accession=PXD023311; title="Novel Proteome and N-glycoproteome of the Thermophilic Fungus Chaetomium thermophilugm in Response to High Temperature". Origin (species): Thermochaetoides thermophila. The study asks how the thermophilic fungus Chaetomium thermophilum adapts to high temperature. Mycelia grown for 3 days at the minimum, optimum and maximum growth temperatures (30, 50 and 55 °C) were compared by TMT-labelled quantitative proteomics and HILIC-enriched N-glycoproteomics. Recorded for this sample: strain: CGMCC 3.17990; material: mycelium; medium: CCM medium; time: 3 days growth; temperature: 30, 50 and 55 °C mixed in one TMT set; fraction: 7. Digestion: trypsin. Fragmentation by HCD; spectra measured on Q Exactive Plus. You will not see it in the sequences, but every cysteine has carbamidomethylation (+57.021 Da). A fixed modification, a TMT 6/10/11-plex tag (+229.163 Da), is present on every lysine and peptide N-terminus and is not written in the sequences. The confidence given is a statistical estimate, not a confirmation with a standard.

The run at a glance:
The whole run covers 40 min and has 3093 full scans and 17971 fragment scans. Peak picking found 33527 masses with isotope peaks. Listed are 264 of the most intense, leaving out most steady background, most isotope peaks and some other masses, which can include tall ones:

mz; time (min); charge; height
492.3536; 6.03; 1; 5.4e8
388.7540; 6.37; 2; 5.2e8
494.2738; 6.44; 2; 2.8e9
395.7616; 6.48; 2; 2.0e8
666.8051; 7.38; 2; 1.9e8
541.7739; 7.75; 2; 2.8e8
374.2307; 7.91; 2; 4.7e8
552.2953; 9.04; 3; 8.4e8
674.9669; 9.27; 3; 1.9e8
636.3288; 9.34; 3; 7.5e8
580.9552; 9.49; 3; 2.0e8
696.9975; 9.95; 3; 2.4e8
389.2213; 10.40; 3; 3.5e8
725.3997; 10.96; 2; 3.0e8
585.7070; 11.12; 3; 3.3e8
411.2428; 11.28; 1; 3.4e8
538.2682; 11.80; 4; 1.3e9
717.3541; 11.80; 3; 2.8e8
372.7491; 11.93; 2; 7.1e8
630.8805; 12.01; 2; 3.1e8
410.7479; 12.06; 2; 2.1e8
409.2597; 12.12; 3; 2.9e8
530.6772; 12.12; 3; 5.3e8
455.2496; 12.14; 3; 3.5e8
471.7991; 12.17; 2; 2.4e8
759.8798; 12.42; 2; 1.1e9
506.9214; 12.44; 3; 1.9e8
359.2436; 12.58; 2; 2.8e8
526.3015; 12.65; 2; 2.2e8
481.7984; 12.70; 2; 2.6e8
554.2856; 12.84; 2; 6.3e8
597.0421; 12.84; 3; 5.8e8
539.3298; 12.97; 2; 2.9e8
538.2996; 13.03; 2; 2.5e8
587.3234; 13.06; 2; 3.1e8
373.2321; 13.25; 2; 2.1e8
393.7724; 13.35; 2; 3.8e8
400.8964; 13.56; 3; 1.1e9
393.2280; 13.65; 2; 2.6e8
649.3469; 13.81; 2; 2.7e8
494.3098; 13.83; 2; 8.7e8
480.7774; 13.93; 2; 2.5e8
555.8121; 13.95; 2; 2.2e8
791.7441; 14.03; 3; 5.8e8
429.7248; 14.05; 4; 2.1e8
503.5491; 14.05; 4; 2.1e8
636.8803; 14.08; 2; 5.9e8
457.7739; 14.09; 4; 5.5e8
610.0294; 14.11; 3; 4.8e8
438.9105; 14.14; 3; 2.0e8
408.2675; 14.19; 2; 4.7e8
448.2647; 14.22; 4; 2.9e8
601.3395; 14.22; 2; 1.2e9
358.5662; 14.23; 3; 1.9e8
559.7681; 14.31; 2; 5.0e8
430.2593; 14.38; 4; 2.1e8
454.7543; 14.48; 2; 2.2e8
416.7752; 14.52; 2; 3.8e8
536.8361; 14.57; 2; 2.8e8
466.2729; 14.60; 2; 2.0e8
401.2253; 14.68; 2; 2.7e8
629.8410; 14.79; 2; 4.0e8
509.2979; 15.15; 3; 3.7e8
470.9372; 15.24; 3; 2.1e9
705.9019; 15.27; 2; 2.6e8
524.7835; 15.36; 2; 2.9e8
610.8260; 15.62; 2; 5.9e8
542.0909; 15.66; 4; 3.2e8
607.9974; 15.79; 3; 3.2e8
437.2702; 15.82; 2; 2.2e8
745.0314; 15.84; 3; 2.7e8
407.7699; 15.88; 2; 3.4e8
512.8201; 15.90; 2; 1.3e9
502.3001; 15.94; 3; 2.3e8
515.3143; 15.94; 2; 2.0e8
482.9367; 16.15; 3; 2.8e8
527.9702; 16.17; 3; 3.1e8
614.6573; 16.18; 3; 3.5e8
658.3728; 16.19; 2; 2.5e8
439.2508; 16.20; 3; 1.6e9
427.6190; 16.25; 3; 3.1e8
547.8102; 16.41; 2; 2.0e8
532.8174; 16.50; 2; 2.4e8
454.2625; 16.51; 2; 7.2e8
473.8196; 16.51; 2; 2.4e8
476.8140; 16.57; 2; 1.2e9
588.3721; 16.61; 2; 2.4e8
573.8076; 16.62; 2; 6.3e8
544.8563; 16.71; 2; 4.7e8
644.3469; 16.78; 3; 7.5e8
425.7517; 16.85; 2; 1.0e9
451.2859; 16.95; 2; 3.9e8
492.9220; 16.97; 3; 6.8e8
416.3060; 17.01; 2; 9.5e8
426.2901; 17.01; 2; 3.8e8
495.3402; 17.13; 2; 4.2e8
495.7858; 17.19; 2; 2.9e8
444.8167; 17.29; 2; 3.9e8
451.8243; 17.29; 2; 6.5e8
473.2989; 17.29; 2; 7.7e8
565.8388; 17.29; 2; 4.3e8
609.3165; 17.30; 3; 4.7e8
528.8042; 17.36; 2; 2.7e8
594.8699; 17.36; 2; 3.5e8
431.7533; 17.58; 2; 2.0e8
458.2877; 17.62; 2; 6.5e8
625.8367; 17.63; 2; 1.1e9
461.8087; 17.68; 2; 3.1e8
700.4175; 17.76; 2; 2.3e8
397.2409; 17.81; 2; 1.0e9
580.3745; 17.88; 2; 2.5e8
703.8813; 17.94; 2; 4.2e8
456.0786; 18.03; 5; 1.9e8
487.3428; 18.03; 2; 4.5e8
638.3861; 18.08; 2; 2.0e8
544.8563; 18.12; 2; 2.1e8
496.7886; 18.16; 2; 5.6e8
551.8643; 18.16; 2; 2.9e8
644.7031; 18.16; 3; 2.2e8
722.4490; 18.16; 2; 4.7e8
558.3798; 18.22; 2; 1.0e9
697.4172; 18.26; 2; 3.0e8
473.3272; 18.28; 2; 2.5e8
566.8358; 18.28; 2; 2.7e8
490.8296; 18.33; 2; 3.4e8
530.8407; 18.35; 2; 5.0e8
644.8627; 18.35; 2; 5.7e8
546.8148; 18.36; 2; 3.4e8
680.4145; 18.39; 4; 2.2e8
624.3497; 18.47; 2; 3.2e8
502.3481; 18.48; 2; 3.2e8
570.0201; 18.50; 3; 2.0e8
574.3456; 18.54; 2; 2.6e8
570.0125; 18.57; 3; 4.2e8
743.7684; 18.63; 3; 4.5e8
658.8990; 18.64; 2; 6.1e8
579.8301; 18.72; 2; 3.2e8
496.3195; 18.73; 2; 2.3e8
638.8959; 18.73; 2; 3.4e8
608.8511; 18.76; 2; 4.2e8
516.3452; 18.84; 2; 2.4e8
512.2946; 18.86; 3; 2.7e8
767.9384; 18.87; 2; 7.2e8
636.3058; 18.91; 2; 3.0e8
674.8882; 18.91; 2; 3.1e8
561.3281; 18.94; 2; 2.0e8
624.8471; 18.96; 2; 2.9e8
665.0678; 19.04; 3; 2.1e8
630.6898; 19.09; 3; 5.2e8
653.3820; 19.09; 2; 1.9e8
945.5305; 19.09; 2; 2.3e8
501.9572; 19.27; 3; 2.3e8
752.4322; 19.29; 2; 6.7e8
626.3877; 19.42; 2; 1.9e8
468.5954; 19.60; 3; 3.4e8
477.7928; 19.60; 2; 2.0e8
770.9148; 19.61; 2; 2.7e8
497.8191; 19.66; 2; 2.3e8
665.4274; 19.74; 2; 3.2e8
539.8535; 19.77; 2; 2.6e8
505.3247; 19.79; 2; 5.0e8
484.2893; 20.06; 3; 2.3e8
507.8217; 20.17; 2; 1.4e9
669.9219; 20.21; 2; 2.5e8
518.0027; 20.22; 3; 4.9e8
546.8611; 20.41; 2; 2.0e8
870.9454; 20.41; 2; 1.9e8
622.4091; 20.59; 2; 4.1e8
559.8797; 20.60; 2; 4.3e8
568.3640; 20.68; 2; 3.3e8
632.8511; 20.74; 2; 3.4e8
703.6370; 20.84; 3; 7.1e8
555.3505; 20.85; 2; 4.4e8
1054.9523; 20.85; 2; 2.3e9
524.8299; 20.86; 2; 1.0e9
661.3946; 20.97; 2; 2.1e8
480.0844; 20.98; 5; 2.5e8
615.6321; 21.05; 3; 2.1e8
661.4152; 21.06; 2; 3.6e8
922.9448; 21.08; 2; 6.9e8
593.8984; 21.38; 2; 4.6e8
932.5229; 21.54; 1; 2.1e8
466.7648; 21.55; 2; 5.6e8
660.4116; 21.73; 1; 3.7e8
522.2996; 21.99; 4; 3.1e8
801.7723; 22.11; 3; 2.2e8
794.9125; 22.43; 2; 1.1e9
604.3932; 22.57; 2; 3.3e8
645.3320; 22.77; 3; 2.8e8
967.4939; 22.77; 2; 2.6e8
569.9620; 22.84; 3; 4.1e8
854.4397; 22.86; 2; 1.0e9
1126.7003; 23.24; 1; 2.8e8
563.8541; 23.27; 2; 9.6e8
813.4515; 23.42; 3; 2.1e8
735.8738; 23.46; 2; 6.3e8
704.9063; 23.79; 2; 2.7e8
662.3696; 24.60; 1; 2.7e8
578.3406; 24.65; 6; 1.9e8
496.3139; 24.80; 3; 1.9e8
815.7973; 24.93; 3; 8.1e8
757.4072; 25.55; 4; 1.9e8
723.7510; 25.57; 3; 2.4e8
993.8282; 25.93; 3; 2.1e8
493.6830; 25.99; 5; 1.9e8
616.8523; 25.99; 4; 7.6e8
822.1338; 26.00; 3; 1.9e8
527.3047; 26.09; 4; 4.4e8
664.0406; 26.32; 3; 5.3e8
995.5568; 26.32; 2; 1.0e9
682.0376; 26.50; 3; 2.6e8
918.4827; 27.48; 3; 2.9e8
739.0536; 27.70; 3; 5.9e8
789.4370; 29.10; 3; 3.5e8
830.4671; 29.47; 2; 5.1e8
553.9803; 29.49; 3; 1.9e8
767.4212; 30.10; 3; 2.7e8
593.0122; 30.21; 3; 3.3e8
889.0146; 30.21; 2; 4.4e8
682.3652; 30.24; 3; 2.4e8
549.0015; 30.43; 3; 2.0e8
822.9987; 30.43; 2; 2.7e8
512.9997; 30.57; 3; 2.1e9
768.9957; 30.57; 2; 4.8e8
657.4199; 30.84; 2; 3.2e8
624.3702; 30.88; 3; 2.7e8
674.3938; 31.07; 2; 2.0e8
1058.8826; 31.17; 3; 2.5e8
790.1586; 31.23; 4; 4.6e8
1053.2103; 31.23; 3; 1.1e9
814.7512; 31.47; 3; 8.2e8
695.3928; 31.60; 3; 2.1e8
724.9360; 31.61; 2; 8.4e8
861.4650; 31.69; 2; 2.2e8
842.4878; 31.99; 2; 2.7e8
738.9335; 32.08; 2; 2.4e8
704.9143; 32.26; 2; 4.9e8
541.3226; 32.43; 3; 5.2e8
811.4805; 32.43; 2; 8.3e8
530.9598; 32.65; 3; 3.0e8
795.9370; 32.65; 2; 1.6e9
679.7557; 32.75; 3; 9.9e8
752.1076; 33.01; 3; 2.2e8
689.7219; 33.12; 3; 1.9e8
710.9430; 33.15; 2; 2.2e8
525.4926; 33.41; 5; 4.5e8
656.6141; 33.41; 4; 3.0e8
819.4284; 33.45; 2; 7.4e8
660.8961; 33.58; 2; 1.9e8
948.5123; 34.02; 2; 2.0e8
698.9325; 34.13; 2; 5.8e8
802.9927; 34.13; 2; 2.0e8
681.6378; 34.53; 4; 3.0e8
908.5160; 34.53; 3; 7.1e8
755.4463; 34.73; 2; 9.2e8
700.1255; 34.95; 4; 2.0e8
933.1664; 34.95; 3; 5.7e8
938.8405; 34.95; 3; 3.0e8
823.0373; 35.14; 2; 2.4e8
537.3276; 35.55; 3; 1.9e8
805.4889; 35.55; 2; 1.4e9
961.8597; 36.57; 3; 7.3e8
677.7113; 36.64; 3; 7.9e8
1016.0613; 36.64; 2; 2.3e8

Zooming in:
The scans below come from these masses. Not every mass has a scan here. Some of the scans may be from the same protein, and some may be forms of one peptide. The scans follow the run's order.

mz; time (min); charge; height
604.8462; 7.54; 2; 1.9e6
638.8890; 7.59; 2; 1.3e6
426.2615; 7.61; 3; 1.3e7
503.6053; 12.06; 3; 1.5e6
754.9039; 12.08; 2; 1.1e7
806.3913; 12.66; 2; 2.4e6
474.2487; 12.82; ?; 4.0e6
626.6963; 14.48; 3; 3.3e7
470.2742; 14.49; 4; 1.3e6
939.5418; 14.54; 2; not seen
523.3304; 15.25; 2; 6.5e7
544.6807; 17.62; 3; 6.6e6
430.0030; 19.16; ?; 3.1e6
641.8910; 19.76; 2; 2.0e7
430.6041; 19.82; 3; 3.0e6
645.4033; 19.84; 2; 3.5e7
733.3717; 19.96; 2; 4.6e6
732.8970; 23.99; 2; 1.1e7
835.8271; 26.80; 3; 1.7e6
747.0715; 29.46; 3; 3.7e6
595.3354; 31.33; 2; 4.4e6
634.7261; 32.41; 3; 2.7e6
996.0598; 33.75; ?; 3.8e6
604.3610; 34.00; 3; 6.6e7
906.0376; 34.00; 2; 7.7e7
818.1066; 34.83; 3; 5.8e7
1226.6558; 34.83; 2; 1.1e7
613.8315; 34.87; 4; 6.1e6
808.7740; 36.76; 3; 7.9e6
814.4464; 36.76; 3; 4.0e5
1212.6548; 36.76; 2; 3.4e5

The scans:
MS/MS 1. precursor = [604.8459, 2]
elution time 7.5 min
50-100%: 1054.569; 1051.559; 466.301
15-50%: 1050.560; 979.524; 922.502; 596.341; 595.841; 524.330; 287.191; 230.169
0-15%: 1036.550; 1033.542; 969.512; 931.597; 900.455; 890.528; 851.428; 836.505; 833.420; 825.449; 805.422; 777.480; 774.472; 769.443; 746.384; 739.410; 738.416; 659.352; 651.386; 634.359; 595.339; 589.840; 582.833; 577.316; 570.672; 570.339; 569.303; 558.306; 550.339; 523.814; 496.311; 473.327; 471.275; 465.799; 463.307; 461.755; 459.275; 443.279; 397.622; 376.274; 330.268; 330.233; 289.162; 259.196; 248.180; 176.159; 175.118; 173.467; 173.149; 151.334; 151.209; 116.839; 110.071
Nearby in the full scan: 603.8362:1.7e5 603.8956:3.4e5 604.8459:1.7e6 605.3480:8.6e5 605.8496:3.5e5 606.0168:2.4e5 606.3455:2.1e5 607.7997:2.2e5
Best match: GPSSTSSK
Conf.: very strong
Annotation: y1+ (376.274), y2+ (463.307), y3+ (550.339), y4+ (651.386), y5+ (738.416), y6+ (825.449), y7+ (922.502), y7++ (461.755), b1+ (287.191), b3+ (471.275), b4+ (558.306), b5+ (659.352), b6+ (746.384), b7+ (833.420), y4-NH3+ (634.359), a1+ (259.196), a3+ (443.279), a7+ (805.422), p-H2O++ (595.841), cleaved tag (230.169), p-H2O++ isotope (596.341)

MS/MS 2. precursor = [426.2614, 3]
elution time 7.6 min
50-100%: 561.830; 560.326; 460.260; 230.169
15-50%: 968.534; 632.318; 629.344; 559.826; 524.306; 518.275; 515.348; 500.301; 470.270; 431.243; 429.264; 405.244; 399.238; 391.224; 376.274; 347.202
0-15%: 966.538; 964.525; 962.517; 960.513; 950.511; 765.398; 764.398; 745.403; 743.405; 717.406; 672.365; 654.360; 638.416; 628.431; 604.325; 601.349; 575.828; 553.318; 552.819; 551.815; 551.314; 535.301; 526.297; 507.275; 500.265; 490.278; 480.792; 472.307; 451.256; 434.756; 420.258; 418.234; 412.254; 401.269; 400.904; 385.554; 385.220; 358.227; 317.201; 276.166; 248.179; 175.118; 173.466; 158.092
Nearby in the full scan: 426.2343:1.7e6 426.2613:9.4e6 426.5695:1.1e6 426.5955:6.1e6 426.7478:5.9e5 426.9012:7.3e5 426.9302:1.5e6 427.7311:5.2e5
Best match: SNSNLRK
Conf.: very strong
Annotation: y1+ (376.274), y6++ (480.792), b1+ (317.201), b2+ (431.243), b3+ (518.275), b4+ (632.318), b5+ (745.403), b6++ (451.256), y2-NH3+ (515.348), y3-NH3+ (628.431), b3-H2O+ (500.265), a3+ (490.278), a4+ (604.325), a5+ (717.406), p-H2O+++ (420.258), cleaved tag (230.169)

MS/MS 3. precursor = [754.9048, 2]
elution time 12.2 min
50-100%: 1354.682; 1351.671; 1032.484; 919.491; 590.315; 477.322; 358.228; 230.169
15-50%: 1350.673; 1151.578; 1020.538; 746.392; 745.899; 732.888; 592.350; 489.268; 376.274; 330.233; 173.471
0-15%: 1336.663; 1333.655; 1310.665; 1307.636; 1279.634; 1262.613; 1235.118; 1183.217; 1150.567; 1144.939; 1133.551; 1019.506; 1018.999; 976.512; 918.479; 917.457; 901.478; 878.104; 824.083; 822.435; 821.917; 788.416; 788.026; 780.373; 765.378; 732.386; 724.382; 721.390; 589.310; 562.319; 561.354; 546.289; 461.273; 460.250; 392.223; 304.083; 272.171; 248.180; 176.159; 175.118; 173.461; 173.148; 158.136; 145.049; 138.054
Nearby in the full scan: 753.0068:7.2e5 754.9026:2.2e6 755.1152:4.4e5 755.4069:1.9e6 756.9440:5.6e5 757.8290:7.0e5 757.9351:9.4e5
Best match: QMTPTEDTK
Conf.: very strong
Annotation: y1+ (376.274), y2+ (477.322), y3+ (592.350), y4+ (721.390), y5+ (822.435), y6+ (919.491), y6++ (460.250), y7+ (1020.538), y8+ (1151.578), b1+ (358.228), b2+ (489.268), b3+ (590.315), b5+ (788.416), b6+ (917.457), b7+ (1032.484), y6-H2O+ (901.478), a1+ (330.233), a2+ (461.273), a3+ (562.319), p-H2O++ (745.899), p-NH3++ (746.392), cleaved tag (230.169)

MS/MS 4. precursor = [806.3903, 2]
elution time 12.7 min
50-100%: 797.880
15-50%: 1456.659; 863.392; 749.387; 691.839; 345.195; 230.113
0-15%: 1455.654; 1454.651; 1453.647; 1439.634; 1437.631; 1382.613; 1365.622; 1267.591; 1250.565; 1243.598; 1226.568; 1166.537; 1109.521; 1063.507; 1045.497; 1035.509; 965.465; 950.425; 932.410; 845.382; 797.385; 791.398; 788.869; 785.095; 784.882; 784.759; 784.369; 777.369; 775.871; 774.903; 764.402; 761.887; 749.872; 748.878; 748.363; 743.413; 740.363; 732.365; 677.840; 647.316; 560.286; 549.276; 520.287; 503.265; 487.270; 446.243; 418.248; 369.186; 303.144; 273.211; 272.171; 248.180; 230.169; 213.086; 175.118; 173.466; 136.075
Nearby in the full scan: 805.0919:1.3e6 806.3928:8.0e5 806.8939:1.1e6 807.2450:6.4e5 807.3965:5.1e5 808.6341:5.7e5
Best match: DTGGSTDSIYRPN
Conf.: very strong
Annotation: y2+ (230.113), y4+ (549.276), y6+ (749.387), y8+ (965.465), y10+ (1109.521), y11+ (1166.537), y12+ (1267.591), b1+ (345.195), b2+ (446.243), b3+ (503.265), b4+ (560.286), b5+ (647.316), b6+ (748.363), b7+ (863.392), b8+ (950.425), b9+ (1063.507), b10+ (1226.568), b11++ (691.839), b12++ (740.363), y2-NH3+ (213.086), y3-NH3+ (369.186), y6-NH3+ (732.365), y12-NH3+ (1250.565), b7-H2O+ (845.382), b8-H2O+ (932.410), b9-H2O+ (1045.497), a2+ (418.248), a9+ (1035.509), p-H2O++ (797.385), p-NH3++ (797.880), SIYR internal (520.287), imm. Y (136.075), cleaved tag (230.169)

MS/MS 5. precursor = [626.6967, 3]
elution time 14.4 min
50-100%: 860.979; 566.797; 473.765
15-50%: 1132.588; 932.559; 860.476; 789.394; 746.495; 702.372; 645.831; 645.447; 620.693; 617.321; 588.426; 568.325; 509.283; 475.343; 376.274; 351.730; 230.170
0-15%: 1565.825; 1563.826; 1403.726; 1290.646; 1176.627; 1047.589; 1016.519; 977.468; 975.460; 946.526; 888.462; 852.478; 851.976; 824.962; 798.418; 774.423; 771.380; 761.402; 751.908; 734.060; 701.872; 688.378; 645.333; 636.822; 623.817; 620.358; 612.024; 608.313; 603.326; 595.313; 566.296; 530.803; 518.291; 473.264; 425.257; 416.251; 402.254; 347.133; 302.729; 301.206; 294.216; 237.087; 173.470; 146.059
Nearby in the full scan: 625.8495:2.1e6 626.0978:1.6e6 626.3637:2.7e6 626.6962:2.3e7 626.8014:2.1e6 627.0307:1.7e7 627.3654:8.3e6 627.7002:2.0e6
Best match: KDEDADTGLVK
Conf.: very strong
Annotation: y1+ (376.274), y2+ (475.343), y3+ (588.426), y4+ (645.447), y5+ (746.495), y7+ (932.559), y8+ (1047.589), y9+ (1176.627), b1++ (294.216), b2++ (351.730), b3++ (416.251), b4+ (946.526), b4++ (473.765), b5++ (509.283), b6+ (1132.588), b6++ (566.797), b7++ (617.321), b8+ (1290.646), b8++ (645.831), b9+ (1403.726), b9++ (702.372), b10++ (751.908), b7-H2O++ (608.313), b8-H2O++ (636.822), p-H2O+++ (620.693), cleaved tag (230.170)

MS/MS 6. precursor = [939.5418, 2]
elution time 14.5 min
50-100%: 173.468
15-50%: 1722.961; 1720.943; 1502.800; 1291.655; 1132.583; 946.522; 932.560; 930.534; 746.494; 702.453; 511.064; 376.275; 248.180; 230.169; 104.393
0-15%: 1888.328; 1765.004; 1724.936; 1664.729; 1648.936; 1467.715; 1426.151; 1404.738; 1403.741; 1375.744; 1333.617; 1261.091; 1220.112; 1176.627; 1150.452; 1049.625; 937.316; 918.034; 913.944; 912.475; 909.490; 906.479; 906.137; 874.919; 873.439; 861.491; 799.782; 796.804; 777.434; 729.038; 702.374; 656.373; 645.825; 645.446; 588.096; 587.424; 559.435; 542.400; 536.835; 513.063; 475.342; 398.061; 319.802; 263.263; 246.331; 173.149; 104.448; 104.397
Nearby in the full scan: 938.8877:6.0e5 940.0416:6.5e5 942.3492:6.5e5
The same neutral mass as scan 5, at another charge and at about the same time. Recurring here: scan 5's b9+, b9++, y1+, y2+, y4+, y5+, y7+ and y9+.
Best match: KDEDADTGLVK
Conf.: very strong
Annotation: y1+ (376.275), y2+ (475.342), y4+ (645.446), y5+ (746.494), y7+ (932.560), y9+ (1176.627), y10+ (1291.655), b1+ (587.424), b2+ (702.453), b4+ (946.522), b6+ (1132.583), b8++ (645.825), b9+ (1403.741), b9++ (702.374), b10+ (1502.800), a1+ (559.435), a9+ (1375.744), p-H2O++ (930.534), cleaved tag (230.169), b9+ isotope (1404.738)

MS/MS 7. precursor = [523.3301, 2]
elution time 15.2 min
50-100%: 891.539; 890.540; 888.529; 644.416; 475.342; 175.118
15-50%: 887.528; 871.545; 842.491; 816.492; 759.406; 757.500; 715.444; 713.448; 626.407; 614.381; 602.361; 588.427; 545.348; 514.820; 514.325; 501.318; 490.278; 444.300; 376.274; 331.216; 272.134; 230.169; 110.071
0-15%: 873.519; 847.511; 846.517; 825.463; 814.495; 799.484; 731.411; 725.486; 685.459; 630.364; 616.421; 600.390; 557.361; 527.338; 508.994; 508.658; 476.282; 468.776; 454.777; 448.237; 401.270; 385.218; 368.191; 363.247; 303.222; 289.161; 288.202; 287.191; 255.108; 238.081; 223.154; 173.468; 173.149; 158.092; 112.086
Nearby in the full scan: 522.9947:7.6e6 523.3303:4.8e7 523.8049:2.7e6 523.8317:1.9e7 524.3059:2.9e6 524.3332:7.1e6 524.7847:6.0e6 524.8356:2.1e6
Best match: TITVINR
Conf.: very strong
Annotation: y1+ (175.118), y2+ (289.161), y4+ (501.318), y5+ (602.361), y6+ (715.444), b1+ (331.216), b2+ (444.300), b3+ (545.348), b4+ (644.416), b5+ (757.500), b6+ (871.545), y1-NH3+ (158.092), y2-NH3+ (272.134), y3-NH3+ (385.218), b3-H2O+ (527.338), b4-H2O+ (626.407), a1+ (303.222), a4+ (616.421), p-H2O++ (514.325), p-NH3++ (514.820), imm. R-NH3 (112.086), cleaved tag (230.169)

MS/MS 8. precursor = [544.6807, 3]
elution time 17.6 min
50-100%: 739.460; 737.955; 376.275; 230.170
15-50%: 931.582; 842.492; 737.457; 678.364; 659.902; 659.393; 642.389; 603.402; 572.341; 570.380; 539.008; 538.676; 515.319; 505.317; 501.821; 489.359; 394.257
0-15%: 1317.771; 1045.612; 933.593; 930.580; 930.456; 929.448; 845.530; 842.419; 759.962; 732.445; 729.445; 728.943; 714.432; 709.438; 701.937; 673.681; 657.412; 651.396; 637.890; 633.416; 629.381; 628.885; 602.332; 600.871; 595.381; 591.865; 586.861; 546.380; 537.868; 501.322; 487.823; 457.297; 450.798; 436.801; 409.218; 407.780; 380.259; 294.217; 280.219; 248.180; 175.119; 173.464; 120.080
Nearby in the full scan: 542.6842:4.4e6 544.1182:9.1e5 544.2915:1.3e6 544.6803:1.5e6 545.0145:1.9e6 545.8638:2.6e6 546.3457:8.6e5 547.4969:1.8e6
Best match: KAELENLK
Conf.: very strong
Annotation: y1+ (376.275), y2+ (489.359), y3+ (603.402), y4+ (732.445), y5+ (845.530), y7+ (1045.612), b1++ (294.217), b3++ (394.257), b4++ (450.798), b5++ (515.319), b6++ (572.341), b7++ (628.885), y4-H2O+ (714.432), p-H2O+++ (538.676), p-NH3+++ (539.008), cleaved tag (230.170), b7++ isotope (629.381)

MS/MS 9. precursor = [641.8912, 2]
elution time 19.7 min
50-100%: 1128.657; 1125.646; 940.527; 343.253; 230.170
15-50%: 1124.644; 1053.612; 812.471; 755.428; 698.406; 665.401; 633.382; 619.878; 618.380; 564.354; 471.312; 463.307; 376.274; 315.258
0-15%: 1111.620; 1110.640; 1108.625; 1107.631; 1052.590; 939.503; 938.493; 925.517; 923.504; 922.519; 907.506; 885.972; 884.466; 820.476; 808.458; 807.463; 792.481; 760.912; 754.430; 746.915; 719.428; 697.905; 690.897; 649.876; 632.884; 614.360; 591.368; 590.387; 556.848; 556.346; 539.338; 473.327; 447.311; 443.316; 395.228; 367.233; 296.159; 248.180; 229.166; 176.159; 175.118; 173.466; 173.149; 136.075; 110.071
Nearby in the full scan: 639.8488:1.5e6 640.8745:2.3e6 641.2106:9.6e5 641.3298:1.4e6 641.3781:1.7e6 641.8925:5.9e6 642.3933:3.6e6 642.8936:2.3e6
Best match: IQFTTSK
Conf.: very strong
Annotation: y1+ (376.274), y2+ (463.307), y3+ (564.354), y4+ (665.401), y5+ (812.471), y6+ (940.527), b1+ (343.253), b2+ (471.312), b3+ (618.380), b4+ (719.428), b5+ (820.476), b6+ (907.506), y6-H2O+ (922.519), y6-NH3+ (923.504), a1+ (315.258), a2+ (443.316), a3+ (590.387), a5+ (792.481), p-H2O++ (632.884), p-NH3++ (633.382), cleaved tag (230.170)

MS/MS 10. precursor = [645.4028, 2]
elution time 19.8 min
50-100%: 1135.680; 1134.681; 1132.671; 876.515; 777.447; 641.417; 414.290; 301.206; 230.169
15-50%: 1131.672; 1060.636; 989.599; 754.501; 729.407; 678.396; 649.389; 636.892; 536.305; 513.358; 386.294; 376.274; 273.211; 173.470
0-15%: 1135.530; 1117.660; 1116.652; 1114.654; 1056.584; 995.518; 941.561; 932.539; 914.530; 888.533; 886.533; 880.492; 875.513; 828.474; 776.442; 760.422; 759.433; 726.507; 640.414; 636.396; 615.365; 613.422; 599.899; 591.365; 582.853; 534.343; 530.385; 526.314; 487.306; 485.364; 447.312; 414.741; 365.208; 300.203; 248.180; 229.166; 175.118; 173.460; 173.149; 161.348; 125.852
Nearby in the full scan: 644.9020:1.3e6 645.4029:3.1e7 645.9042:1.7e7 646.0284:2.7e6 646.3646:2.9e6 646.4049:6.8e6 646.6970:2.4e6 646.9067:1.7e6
Best match: AIVQICK
Conf.: very strong
Annotation: y1+ (376.274), y2+ (536.305), y3+ (649.389), y4+ (777.447), y5+ (876.515), y6+ (989.599), b1+ (301.206), b2+ (414.290), b3+ (513.358), b4+ (641.417), b5+ (754.501), b6+ (914.530), y4-H2O+ (759.433), y4-NH3+ (760.422), a1+ (273.211), a2+ (386.294), a3+ (485.364), a4+ (613.422), a5+ (726.507), a6+ (886.533), p-H2O++ (636.396), p-NH3++ (636.892), cleaved tag (230.169)
Looks chimeric with: VSAQNVLDTTSGSAK/3 at m/z 646.03, with y2+ (447.312), b3+ (487.306), y3+ (534.343), y4+ (591.365), b4+ (615.365), y5+ (678.396), b5+ (729.407), b6+ (828.474), y7+ (880.492), b7+ (941.561), y8+ (995.518), b8+ (1056.584)

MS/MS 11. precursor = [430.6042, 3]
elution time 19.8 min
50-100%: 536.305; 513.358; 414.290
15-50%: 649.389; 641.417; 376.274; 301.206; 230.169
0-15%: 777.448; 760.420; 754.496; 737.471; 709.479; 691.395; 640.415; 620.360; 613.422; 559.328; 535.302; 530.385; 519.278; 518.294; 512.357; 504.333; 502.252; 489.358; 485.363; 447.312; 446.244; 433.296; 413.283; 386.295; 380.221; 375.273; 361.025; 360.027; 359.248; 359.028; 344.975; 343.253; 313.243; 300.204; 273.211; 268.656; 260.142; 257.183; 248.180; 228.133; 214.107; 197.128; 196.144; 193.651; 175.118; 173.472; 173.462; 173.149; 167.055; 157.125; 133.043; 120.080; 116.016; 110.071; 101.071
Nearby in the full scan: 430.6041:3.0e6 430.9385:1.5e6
Same neutral mass as scan 10, at another charge and at about the same time. Shared peaks include scan 10's b2+, b3+, b4+, b5+, y1+, y2+, y3+ and y4+.
Best match: AIVQICK
Conf.: very strong
Annotation: y1+ (376.274), y2+ (536.305), y2++ (268.656), y3+ (649.389), y4+ (777.448), b1+ (301.206), b2+ (414.290), b3+ (513.358), b4+ (641.417), b5+ (754.496), y1-NH3+ (359.248), y2-H2O+ (518.294), y2-NH3+ (519.278), y2-NH3++ (260.142), y4-NH3+ (760.420), b5-NH3+ (737.471), a1+ (273.211), a2+ (386.295), a3+ (485.363), a4+ (613.422), VQ internal (228.133), imm. Q (101.071), imm. C(cam) (133.043), cleaved tag (230.169)

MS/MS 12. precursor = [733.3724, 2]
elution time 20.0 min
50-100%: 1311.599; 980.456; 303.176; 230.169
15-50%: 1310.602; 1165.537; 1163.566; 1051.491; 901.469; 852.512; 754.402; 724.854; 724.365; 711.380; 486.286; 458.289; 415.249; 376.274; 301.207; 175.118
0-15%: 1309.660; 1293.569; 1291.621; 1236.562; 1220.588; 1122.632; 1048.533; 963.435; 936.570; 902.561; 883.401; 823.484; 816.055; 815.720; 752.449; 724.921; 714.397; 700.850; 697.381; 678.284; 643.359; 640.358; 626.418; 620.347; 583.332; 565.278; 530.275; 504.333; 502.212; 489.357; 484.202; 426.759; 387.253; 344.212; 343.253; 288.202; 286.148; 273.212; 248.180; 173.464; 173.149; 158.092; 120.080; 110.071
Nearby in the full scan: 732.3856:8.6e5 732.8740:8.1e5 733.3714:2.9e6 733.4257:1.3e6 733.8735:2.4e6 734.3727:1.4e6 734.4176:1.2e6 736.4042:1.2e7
Best match: ANAPGGGFFDGAR
Conf.: very strong
Annotation: y1+ (175.118), y3+ (303.176), y9+ (883.401), y10+ (980.456), y11+ (1051.491), y12+ (1165.537), b1+ (301.207), b2+ (415.249), b3+ (486.286), b4+ (583.332), b5+ (640.358), b6+ (697.381), b7+ (754.402), b8+ (901.469), b9+ (1048.533), b10+ (1163.566), b11+ (1220.588), b12+ (1291.621), y1-NH3+ (158.092), y3-NH3+ (286.148), y10-NH3+ (963.435), a1+ (273.212), a2+ (387.253), a3+ (458.289), p-H2O++ (724.365), p-NH3++ (724.854), imm. F (120.080), cleaved tag (230.169)

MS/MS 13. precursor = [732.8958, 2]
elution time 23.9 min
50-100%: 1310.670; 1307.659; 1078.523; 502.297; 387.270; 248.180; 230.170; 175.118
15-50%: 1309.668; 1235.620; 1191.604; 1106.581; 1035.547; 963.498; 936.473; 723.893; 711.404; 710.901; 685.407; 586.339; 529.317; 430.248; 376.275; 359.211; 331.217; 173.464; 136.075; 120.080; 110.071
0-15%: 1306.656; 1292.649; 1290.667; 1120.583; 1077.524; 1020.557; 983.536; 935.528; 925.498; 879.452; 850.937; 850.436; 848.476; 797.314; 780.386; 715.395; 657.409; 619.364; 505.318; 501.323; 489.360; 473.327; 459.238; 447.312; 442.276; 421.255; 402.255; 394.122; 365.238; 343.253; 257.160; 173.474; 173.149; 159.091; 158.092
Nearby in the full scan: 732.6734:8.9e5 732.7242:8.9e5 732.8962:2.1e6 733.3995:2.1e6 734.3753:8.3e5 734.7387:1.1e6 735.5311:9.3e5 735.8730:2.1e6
Best match: EAVGVYDDLVR
Conf.: very strong
Annotation: y1+ (175.118), y3+ (387.270), y4+ (502.297), y6+ (780.386), y7+ (879.452), y8+ (936.473), y9+ (1035.547), y10+ (1106.581), b1+ (359.211), b2+ (430.248), b3+ (529.317), b4+ (586.339), b5+ (685.407), b6+ (848.476), b7+ (963.498), b8+ (1078.523), b9+ (1191.604), b10+ (1290.667), y1-NH3+ (158.092), y2-NH3+ (257.160), a1+ (331.217), a2+ (402.255), a3+ (501.323), a5+ (657.409), p-H2O++ (723.893), YDD internal (394.122), imm. Y (136.075), cleaved tag (230.170)

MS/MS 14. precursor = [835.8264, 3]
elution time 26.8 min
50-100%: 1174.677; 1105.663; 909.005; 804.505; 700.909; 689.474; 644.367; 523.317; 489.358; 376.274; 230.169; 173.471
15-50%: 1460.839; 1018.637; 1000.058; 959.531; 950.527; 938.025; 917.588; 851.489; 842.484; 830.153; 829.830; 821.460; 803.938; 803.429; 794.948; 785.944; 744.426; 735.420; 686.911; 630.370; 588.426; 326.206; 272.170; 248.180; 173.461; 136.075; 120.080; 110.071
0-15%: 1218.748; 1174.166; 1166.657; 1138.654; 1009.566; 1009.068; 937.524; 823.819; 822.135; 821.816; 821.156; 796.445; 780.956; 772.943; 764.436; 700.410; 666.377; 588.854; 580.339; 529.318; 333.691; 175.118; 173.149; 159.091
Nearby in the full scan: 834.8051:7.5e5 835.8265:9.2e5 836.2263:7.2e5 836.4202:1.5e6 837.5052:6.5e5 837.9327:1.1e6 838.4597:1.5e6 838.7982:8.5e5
Best match: TEKLDNQLSTLDTVIK
Conf.: very strong
Annotation: y1+ (376.274), y2+ (489.358), y3+ (588.426), y4+ (689.474), y5+ (804.505), y6+ (917.588), y7+ (1018.637), y8+ (1105.663), y9+ (1218.748), y11+ (1460.839), b5++ (523.317), b6++ (580.339), b7++ (644.367), b8++ (700.909), b9++ (744.426), b10++ (794.948), b11++ (851.489), b12++ (909.005), b13++ (959.531), b14++ (1009.068), b9-H2O++ (735.420), b10-H2O++ (785.944), b11-H2O++ (842.484), b13-H2O++ (950.527), b14-H2O++ (1000.058), p-H2O+++ (829.830), p-NH3+++ (830.153), cleaved tag (230.169), b14++ isotope (1009.566)

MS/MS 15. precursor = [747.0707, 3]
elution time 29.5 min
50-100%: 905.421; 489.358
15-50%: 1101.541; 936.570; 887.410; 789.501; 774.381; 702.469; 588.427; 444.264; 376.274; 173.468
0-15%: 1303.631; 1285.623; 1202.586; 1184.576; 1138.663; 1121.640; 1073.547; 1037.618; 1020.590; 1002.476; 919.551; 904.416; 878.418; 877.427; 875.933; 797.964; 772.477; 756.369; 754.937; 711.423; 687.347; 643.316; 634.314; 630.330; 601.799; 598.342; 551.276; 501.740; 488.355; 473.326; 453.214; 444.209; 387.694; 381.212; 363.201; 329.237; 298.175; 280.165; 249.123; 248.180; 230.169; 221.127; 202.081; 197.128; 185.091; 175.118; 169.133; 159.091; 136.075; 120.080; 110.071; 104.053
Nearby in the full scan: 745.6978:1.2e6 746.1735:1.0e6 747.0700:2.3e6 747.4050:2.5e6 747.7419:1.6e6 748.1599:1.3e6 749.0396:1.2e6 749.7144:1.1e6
Best match: VN[Deamidated]GEGSMPVTTFSNVLK
Conf.: very strong
Annotation: y1+ (376.274), y2+ (489.358), y3+ (588.427), y4+ (702.469), y5+ (789.501), y6+ (936.570), y7+ (1037.618), y8+ (1138.663), b1+ (329.237), b2+ (444.264), b4+ (630.330), b5+ (687.347), b6+ (774.381), b7+ (905.421), b8+ (1002.476), b9+ (1101.541), b10+ (1202.586), b11+ (1303.631), y5-NH3+ (772.477), y7-NH3+ (1020.590), y8-NH3+ (1121.640), b6-H2O+ (756.369), b7-H2O+ (887.410), b10-H2O+ (1184.576), b11-H2O+ (1285.623), a7+ (877.427), a9+ (1073.547), PV-CO internal (169.133), PV internal (197.128), SN internal (202.081), TF-CO internal (221.127), TF internal (249.123), PVT-H2O internal (280.165), PVT internal (298.175), imm. M (104.053), imm. F (120.080), cleaved tag (230.169)

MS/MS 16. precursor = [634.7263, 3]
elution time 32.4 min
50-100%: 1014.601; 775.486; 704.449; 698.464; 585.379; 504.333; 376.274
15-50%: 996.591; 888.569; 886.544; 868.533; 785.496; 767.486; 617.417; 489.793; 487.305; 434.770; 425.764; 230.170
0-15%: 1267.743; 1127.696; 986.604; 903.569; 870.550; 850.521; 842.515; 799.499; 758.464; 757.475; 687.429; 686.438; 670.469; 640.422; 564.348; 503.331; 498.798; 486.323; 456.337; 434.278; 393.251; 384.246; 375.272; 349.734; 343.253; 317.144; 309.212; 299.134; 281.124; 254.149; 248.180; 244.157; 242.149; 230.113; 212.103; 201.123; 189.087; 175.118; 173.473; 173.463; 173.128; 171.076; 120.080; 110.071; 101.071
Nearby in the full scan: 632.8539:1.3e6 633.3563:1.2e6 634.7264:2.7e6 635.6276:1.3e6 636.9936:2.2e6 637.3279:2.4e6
Best match: IIEISTQLASLQK
Conf.: very strong
Annotation: y1+ (376.274), y2+ (504.333), y3+ (617.417), y3++ (309.212), y4+ (704.449), y5+ (775.486), y6+ (888.569), b1+ (343.253), b2+ (456.337), b3+ (585.379), b4+ (698.464), b5+ (785.496), b6+ (886.544), b7+ (1014.601), y2-H2O+ (486.323), y2-NH3+ (487.305), y2-NH3++ (244.157), y4-H2O+ (686.438), y5-H2O+ (757.475), y5-NH3+ (758.464), b5-H2O+ (767.486), b6-H2O+ (868.533), b7-H2O+ (996.591), b10-H2O+ (1267.743), a4+ (670.469), a7+ (986.604), ST-H2O internal (171.076), IS-CO internal (173.128), ST internal (189.087), IS internal (201.123), TQ-H2O internal (212.103), TQ internal (230.113), QL internal (242.149), STQ-H2O internal (299.134), STQ internal (317.144), imm. Q (101.071), cleaved tag (230.170)

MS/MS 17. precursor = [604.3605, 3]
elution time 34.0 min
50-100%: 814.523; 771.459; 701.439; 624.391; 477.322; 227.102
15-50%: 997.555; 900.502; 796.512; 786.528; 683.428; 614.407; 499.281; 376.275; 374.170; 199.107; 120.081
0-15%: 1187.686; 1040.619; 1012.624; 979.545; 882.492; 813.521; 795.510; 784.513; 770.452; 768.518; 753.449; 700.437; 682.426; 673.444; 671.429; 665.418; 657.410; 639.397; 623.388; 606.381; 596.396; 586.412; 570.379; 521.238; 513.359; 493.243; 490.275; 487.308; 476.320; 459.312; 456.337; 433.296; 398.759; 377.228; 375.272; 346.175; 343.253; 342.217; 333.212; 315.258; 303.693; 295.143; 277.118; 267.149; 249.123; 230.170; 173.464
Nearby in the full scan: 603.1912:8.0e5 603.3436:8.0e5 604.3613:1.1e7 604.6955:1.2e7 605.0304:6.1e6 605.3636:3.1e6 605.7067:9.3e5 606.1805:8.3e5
Best match: ILGTSIPEFFTK
Conf.: very strong
Annotation: y1+ (376.275), y2+ (477.322), y3+ (624.391), y4+ (771.459), y5+ (900.502), y6+ (997.555), y6++ (499.281), b1+ (343.253), b2+ (456.337), b3+ (513.359), b4+ (614.407), b5+ (701.439), b6+ (814.523), b8+ (1040.619), b9+ (1187.686), y2-H2O+ (459.312), y3-H2O+ (606.381), y3-H2O++ (303.693), y4-H2O+ (753.449), y4-H2O++ (377.228), y5-H2O+ (882.492), y6-H2O+ (979.545), y6-H2O++ (490.275), b4-H2O+ (596.396), b5-H2O+ (683.428), b6-H2O+ (796.512), a1+ (315.258), a4+ (586.412), a5+ (673.444), a6+ (786.528), a8+ (1012.624), PE-CO internal (199.107), PE internal (227.102), FT internal (249.123), FF-CO internal (267.149), EF internal (277.118), FF internal (295.143), PEF internal (374.170), PEFF internal (521.238), imm. F (120.081), cleaved tag (230.170)

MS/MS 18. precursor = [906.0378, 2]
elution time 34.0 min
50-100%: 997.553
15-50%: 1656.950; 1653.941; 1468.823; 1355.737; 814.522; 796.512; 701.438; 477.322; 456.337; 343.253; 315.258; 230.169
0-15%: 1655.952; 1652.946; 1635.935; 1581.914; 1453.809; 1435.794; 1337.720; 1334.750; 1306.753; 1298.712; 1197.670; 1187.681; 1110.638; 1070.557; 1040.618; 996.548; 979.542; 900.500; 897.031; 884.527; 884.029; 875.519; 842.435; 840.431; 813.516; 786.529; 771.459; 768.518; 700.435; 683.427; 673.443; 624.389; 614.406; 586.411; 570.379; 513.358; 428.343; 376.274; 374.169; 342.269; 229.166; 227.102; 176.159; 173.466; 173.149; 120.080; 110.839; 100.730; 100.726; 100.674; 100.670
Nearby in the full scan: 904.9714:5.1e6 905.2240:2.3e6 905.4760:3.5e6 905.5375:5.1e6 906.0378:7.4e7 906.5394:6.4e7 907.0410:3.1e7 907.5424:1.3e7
The same neutral mass as scan 17, in a different charge state and at about the same time. Recurring here: scan 17's b8+, b9+, y1+, y2+, y3+, y4+, y5+ and y6+.
Best match: ILGTSIPEFFTK
Conf.: very strong
Annotation: y1+ (376.274), y2+ (477.322), y3+ (624.389), y4+ (771.459), y5+ (900.500), y6+ (997.553), y7+ (1110.638), y8+ (1197.670), y9+ (1298.712), y10+ (1355.737), y11+ (1468.823), b1+ (343.253), b2+ (456.337), b3+ (513.358), b4+ (614.406), b5+ (701.438), b6+ (814.522), b8+ (1040.618), b9+ (1187.681), b10+ (1334.750), b11+ (1435.794), y6-H2O+ (979.542), y10-H2O+ (1337.720), b5-H2O+ (683.427), b6-H2O+ (796.512), a1+ (315.258), a2+ (428.343), a4+ (586.411), a5+ (673.443), a6+ (786.529), a10+ (1306.753), p-H2O++ (897.031), PE internal (227.102), PEF internal (374.169), imm. F (120.080), cleaved tag (230.169)

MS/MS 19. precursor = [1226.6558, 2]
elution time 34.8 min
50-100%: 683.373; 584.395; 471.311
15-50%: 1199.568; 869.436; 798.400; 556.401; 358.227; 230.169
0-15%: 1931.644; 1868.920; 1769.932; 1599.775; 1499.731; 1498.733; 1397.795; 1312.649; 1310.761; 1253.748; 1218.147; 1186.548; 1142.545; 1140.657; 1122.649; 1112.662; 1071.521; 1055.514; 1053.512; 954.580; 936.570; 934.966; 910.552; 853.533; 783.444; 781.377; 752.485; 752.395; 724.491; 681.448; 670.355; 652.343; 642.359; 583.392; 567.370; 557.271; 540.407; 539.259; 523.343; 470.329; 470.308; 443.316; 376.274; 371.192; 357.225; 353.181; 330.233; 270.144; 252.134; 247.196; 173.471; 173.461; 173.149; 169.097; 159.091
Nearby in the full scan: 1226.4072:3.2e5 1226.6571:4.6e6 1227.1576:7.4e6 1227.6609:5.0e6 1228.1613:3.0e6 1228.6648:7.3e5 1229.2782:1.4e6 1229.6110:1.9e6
Best match: QLIPATTWLGSWAN[Deamidated]CFK
Conf.: very strong
Annotation: y1+ (376.274), y2+ (523.343), y3+ (683.373), y4+ (798.400), y5+ (869.436), y6+ (1055.514), y7+ (1142.545), y8+ (1199.568), y9+ (1312.649), y10+ (1498.733), y11+ (1599.775), y14+ (1868.920), y14++ (934.966), b1+ (358.227), b2+ (471.311), b3+ (584.395), b4+ (681.448), b5+ (752.485), b6+ (853.533), b7+ (954.580), b8+ (1140.657), b9+ (1253.748), b10+ (1310.761), b11+ (1397.795), b14+ (1769.932), y4-NH3+ (781.377), b3-NH3+ (567.370), b7-H2O+ (936.570), b8-H2O+ (1122.649), a1+ (330.233), a2+ (443.316), a3+ (556.401), a5+ (724.491), a8+ (1112.662), p-NH3++ (1218.147), PA internal (169.097), PAT-H2O internal (252.134), PAT internal (270.144), PATT internal (371.192), PATTW internal (557.271), PATTWL internal (670.355), imm. W (159.091), cleaved tag (230.169), y10+ isotope (1499.731)

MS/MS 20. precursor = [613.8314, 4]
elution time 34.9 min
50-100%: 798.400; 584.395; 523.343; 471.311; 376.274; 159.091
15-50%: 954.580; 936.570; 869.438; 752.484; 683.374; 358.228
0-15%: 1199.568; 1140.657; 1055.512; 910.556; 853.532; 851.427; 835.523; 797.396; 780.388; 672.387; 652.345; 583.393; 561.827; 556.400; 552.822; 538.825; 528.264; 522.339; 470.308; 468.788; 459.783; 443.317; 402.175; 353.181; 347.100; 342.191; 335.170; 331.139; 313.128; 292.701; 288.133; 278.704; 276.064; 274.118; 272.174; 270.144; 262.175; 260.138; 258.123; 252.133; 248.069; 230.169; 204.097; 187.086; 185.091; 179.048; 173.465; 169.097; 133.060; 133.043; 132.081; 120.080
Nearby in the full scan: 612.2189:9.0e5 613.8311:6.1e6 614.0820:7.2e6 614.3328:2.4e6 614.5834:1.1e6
The same neutral mass as scan 19, at another charge and at about the same time. Shared peaks include scan 19's b8+, y1+, y2+, y3+, y4+, y5+, y6+ and y8+.
Best match: QLIPATTWLGSWAN[Deamidated]CFK
Conf.: very strong
Annotation: y1+ (376.274), y2+ (523.343), y2++ (262.175), y3+ (683.374), y3++ (342.191), y4+ (798.400), y5+ (869.438), y6+ (1055.512), y6++ (528.264), y8+ (1199.568), b1+ (358.228), b2+ (471.311), b3+ (584.395), b5+ (752.484), b6+ (853.532), b7+ (954.580), b8+ (1140.657), y4-H2O+ (780.388), b6-H2O+ (835.523), b7-H2O+ (936.570), a2+ (443.317), a3+ (556.400), PA internal (169.097), N[Deamidated]C-CO internal (248.069), PAT-H2O internal (252.133), WA internal (258.123), TW-CO internal (260.138), PAT internal (270.144), SW internal (274.118), N[Deamidated]C internal (276.064), TW internal (288.133), GSW-H2O internal (313.128), GSW internal (331.139), AN[Deamidated]C internal (347.100), GSWA internal (402.175), imm. F (120.080), imm. C(cam) (133.043), imm. W (159.091), cleaved tag (230.169)

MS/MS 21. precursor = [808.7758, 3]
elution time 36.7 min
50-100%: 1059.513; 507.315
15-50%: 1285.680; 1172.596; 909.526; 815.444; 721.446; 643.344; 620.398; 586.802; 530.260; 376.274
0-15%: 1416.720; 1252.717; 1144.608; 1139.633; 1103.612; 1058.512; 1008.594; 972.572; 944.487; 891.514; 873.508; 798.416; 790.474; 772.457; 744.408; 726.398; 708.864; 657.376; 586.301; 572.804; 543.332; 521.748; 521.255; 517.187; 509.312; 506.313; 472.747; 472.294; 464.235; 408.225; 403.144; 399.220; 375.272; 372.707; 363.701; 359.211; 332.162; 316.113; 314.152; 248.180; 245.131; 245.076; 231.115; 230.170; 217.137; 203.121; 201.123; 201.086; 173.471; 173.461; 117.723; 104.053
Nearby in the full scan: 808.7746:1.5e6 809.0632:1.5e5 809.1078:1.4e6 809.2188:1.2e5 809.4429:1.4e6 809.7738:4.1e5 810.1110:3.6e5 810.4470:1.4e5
Best match: ELANSAEDIIMVTSTIMK
Conf.: very strong
Annotation: y1+ (376.274), y2+ (507.315), y3+ (620.398), y4+ (721.446), y6+ (909.526), y7+ (1008.594), y8+ (1139.633), y9+ (1252.717), b1+ (359.211), b2+ (472.294), b3+ (543.332), b4+ (657.376), b5+ (744.408), b6+ (815.444), b7+ (944.487), b8+ (1059.513), b9+ (1172.596), b10+ (1285.680), b11+ (1416.720), y5-H2O+ (790.474), y6-H2O+ (891.514), b5-H2O+ (726.398), b6-NH3+ (798.416), a9+ (1144.608), AE internal (201.086), VT internal (201.123), MV-CO internal (203.121), IM-CO internal (217.137), MV internal (231.115), ED internal (245.076), IM internal (245.131), MVT-H2O internal (314.152), AED internal (316.113), MVT internal (332.162), SAED internal (403.144), imm. M (104.053), cleaved tag (230.170)

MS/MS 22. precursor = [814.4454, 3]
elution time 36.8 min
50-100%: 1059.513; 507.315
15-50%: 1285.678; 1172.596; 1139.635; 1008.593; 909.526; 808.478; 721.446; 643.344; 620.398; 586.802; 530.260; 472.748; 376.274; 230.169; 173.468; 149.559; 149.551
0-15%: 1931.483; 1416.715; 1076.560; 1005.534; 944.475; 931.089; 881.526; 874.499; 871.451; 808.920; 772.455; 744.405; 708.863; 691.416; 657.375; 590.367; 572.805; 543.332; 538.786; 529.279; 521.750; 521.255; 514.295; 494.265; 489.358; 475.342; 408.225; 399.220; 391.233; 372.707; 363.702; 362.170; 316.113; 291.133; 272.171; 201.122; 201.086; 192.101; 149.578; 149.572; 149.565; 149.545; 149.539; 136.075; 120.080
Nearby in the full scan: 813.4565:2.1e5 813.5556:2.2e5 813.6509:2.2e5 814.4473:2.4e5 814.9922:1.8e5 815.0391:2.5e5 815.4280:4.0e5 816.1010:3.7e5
Best match: ELANSAEDIIM[Oxidation]VTSTIMK isolated at M+1
Conf.: strong
Annotation: y1+ (376.274), y2+ (507.315), y3+ (620.398), y4+ (721.446), y5+ (808.478), y6+ (909.526), y7+ (1008.593), b3+ (543.332), b4+ (657.375), b5+ (744.405), b8+ (1059.513), b9+ (1172.596), b10+ (1285.678), AE internal (201.086), VT internal (201.122), AED internal (316.113), cleaved tag (230.169)

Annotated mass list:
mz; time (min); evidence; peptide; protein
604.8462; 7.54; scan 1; GPSSTSSK; Peroxisomal membrane protein PEX14 (G0S8W7)
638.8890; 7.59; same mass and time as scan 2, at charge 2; SNSNLRK; Putative transporter protein (G0S312)
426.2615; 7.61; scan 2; SNSNLRK; Putative transporter protein (G0S312)
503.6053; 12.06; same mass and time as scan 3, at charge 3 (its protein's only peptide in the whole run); QMTPTEDTK; Sm protein F (G0RY82) (rests on one peptide)
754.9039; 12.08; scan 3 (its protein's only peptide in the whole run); QMTPTEDTK; Sm protein F (G0RY82) (rests on one peptide)
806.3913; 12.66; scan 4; DTGGSTDSIYRPN; Coatomer subunit gamma (G0S125)
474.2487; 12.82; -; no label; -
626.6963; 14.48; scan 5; KDEDADTGLVK; Coatomer subunit gamma (G0S125)
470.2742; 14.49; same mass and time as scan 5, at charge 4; KDEDADTGLVK; Coatomer subunit gamma (G0S125)
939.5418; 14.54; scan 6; KDEDADTGLVK; Coatomer subunit gamma (G0S125)
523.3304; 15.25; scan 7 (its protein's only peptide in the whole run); TITVINR; Methylenetetrahydrofolate dehydrogenase [NAD(+)] (G0S093) (rests on one peptide)
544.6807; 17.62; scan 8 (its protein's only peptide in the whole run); KAELENLK; DAD2 (rests on one peptide)
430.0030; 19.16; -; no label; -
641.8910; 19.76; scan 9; IQFTTSK; RNA helicase (G0S768)
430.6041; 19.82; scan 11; AIVQICK; RNA helicase (G0S768)
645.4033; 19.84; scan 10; AIVQICK; RNA helicase (G0S768)
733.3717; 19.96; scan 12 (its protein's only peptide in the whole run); ANAPGGGFFDGAR; Uncharacterized protein (G0SHZ3) (rests on one peptide)
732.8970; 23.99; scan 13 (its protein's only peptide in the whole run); EAVGVYDDLVR; cystathionine gamma-lyase (G0SF78) (rests on one peptide)
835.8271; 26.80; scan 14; TEKLDNQLSTLDTVIK; Peroxisomal membrane protein PEX14 (G0S8W7)
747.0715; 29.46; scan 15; VN[Deamidated]GEGSMPVTTFSNVLK; Coatomer subunit gamma (G0S125)
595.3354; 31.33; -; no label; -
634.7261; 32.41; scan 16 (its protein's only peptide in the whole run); IIEISTQLASLQK; Protein arginine methyltransferase NDUFAF7 (G0SF57) (rests on one peptide)
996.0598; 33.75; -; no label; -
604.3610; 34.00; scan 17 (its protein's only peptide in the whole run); ILGTSIPEFFTK; Phosphoribosylaminoimidazole carboxylase (G0SBU5) (rests on one peptide)
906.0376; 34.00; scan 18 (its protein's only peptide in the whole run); ILGTSIPEFFTK; Phosphoribosylaminoimidazole carboxylase (G0SBU5) (rests on one peptide)
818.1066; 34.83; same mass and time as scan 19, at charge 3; QLIPATTWLGSWAN[Deamidated]CFK; Putative transporter protein (G0S312)
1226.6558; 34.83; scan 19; QLIPATTWLGSWAN[Deamidated]CFK; Putative transporter protein (G0S312)
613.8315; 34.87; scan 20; QLIPATTWLGSWAN[Deamidated]CFK; Putative transporter protein (G0S312)
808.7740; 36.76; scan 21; ELANSAEDIIMVTSTIMK; Coatomer subunit gamma (G0S125)
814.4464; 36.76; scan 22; ELANSAEDIIM[Oxidation]VTSTIMK isolated at M+1; Coatomer subunit gamma (G0S125)
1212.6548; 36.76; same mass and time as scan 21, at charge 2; ELANSAEDIIMVTSTIMK; Coatomer subunit gamma (G0S125)

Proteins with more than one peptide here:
- Scans 1 and 14: 2 peptides of Peroxisomal membrane protein PEX14 (CTHT_0043690, G0S8W7, Chaetomium thermophilum). These scans cover residues 169-184 and 366-373 of its 392 residues.
- Scans 2, 19 and 20: 2 peptides of Putative transporter protein (CTHT_0019260, G0S312, Chaetomium thermophilum). These scans cover residues 397-413 and 419-425 of its 680 residues.
- Scans 4, 5, 6, 15, 21 and 22: 4 peptides of Coatomer subunit gamma (CTHT_0012100, G0S125, Chaetomium thermophilum). These scans cover residues 6-16, 89-119 and 754-770 of its 917 residues.
- Scans 9, 10 and 11: 2 peptides of RNA helicase (CTHT_0027620, G0S768, Chaetomium thermophilum). These scans cover residues 14-20 and 56-62 of its 400 residues.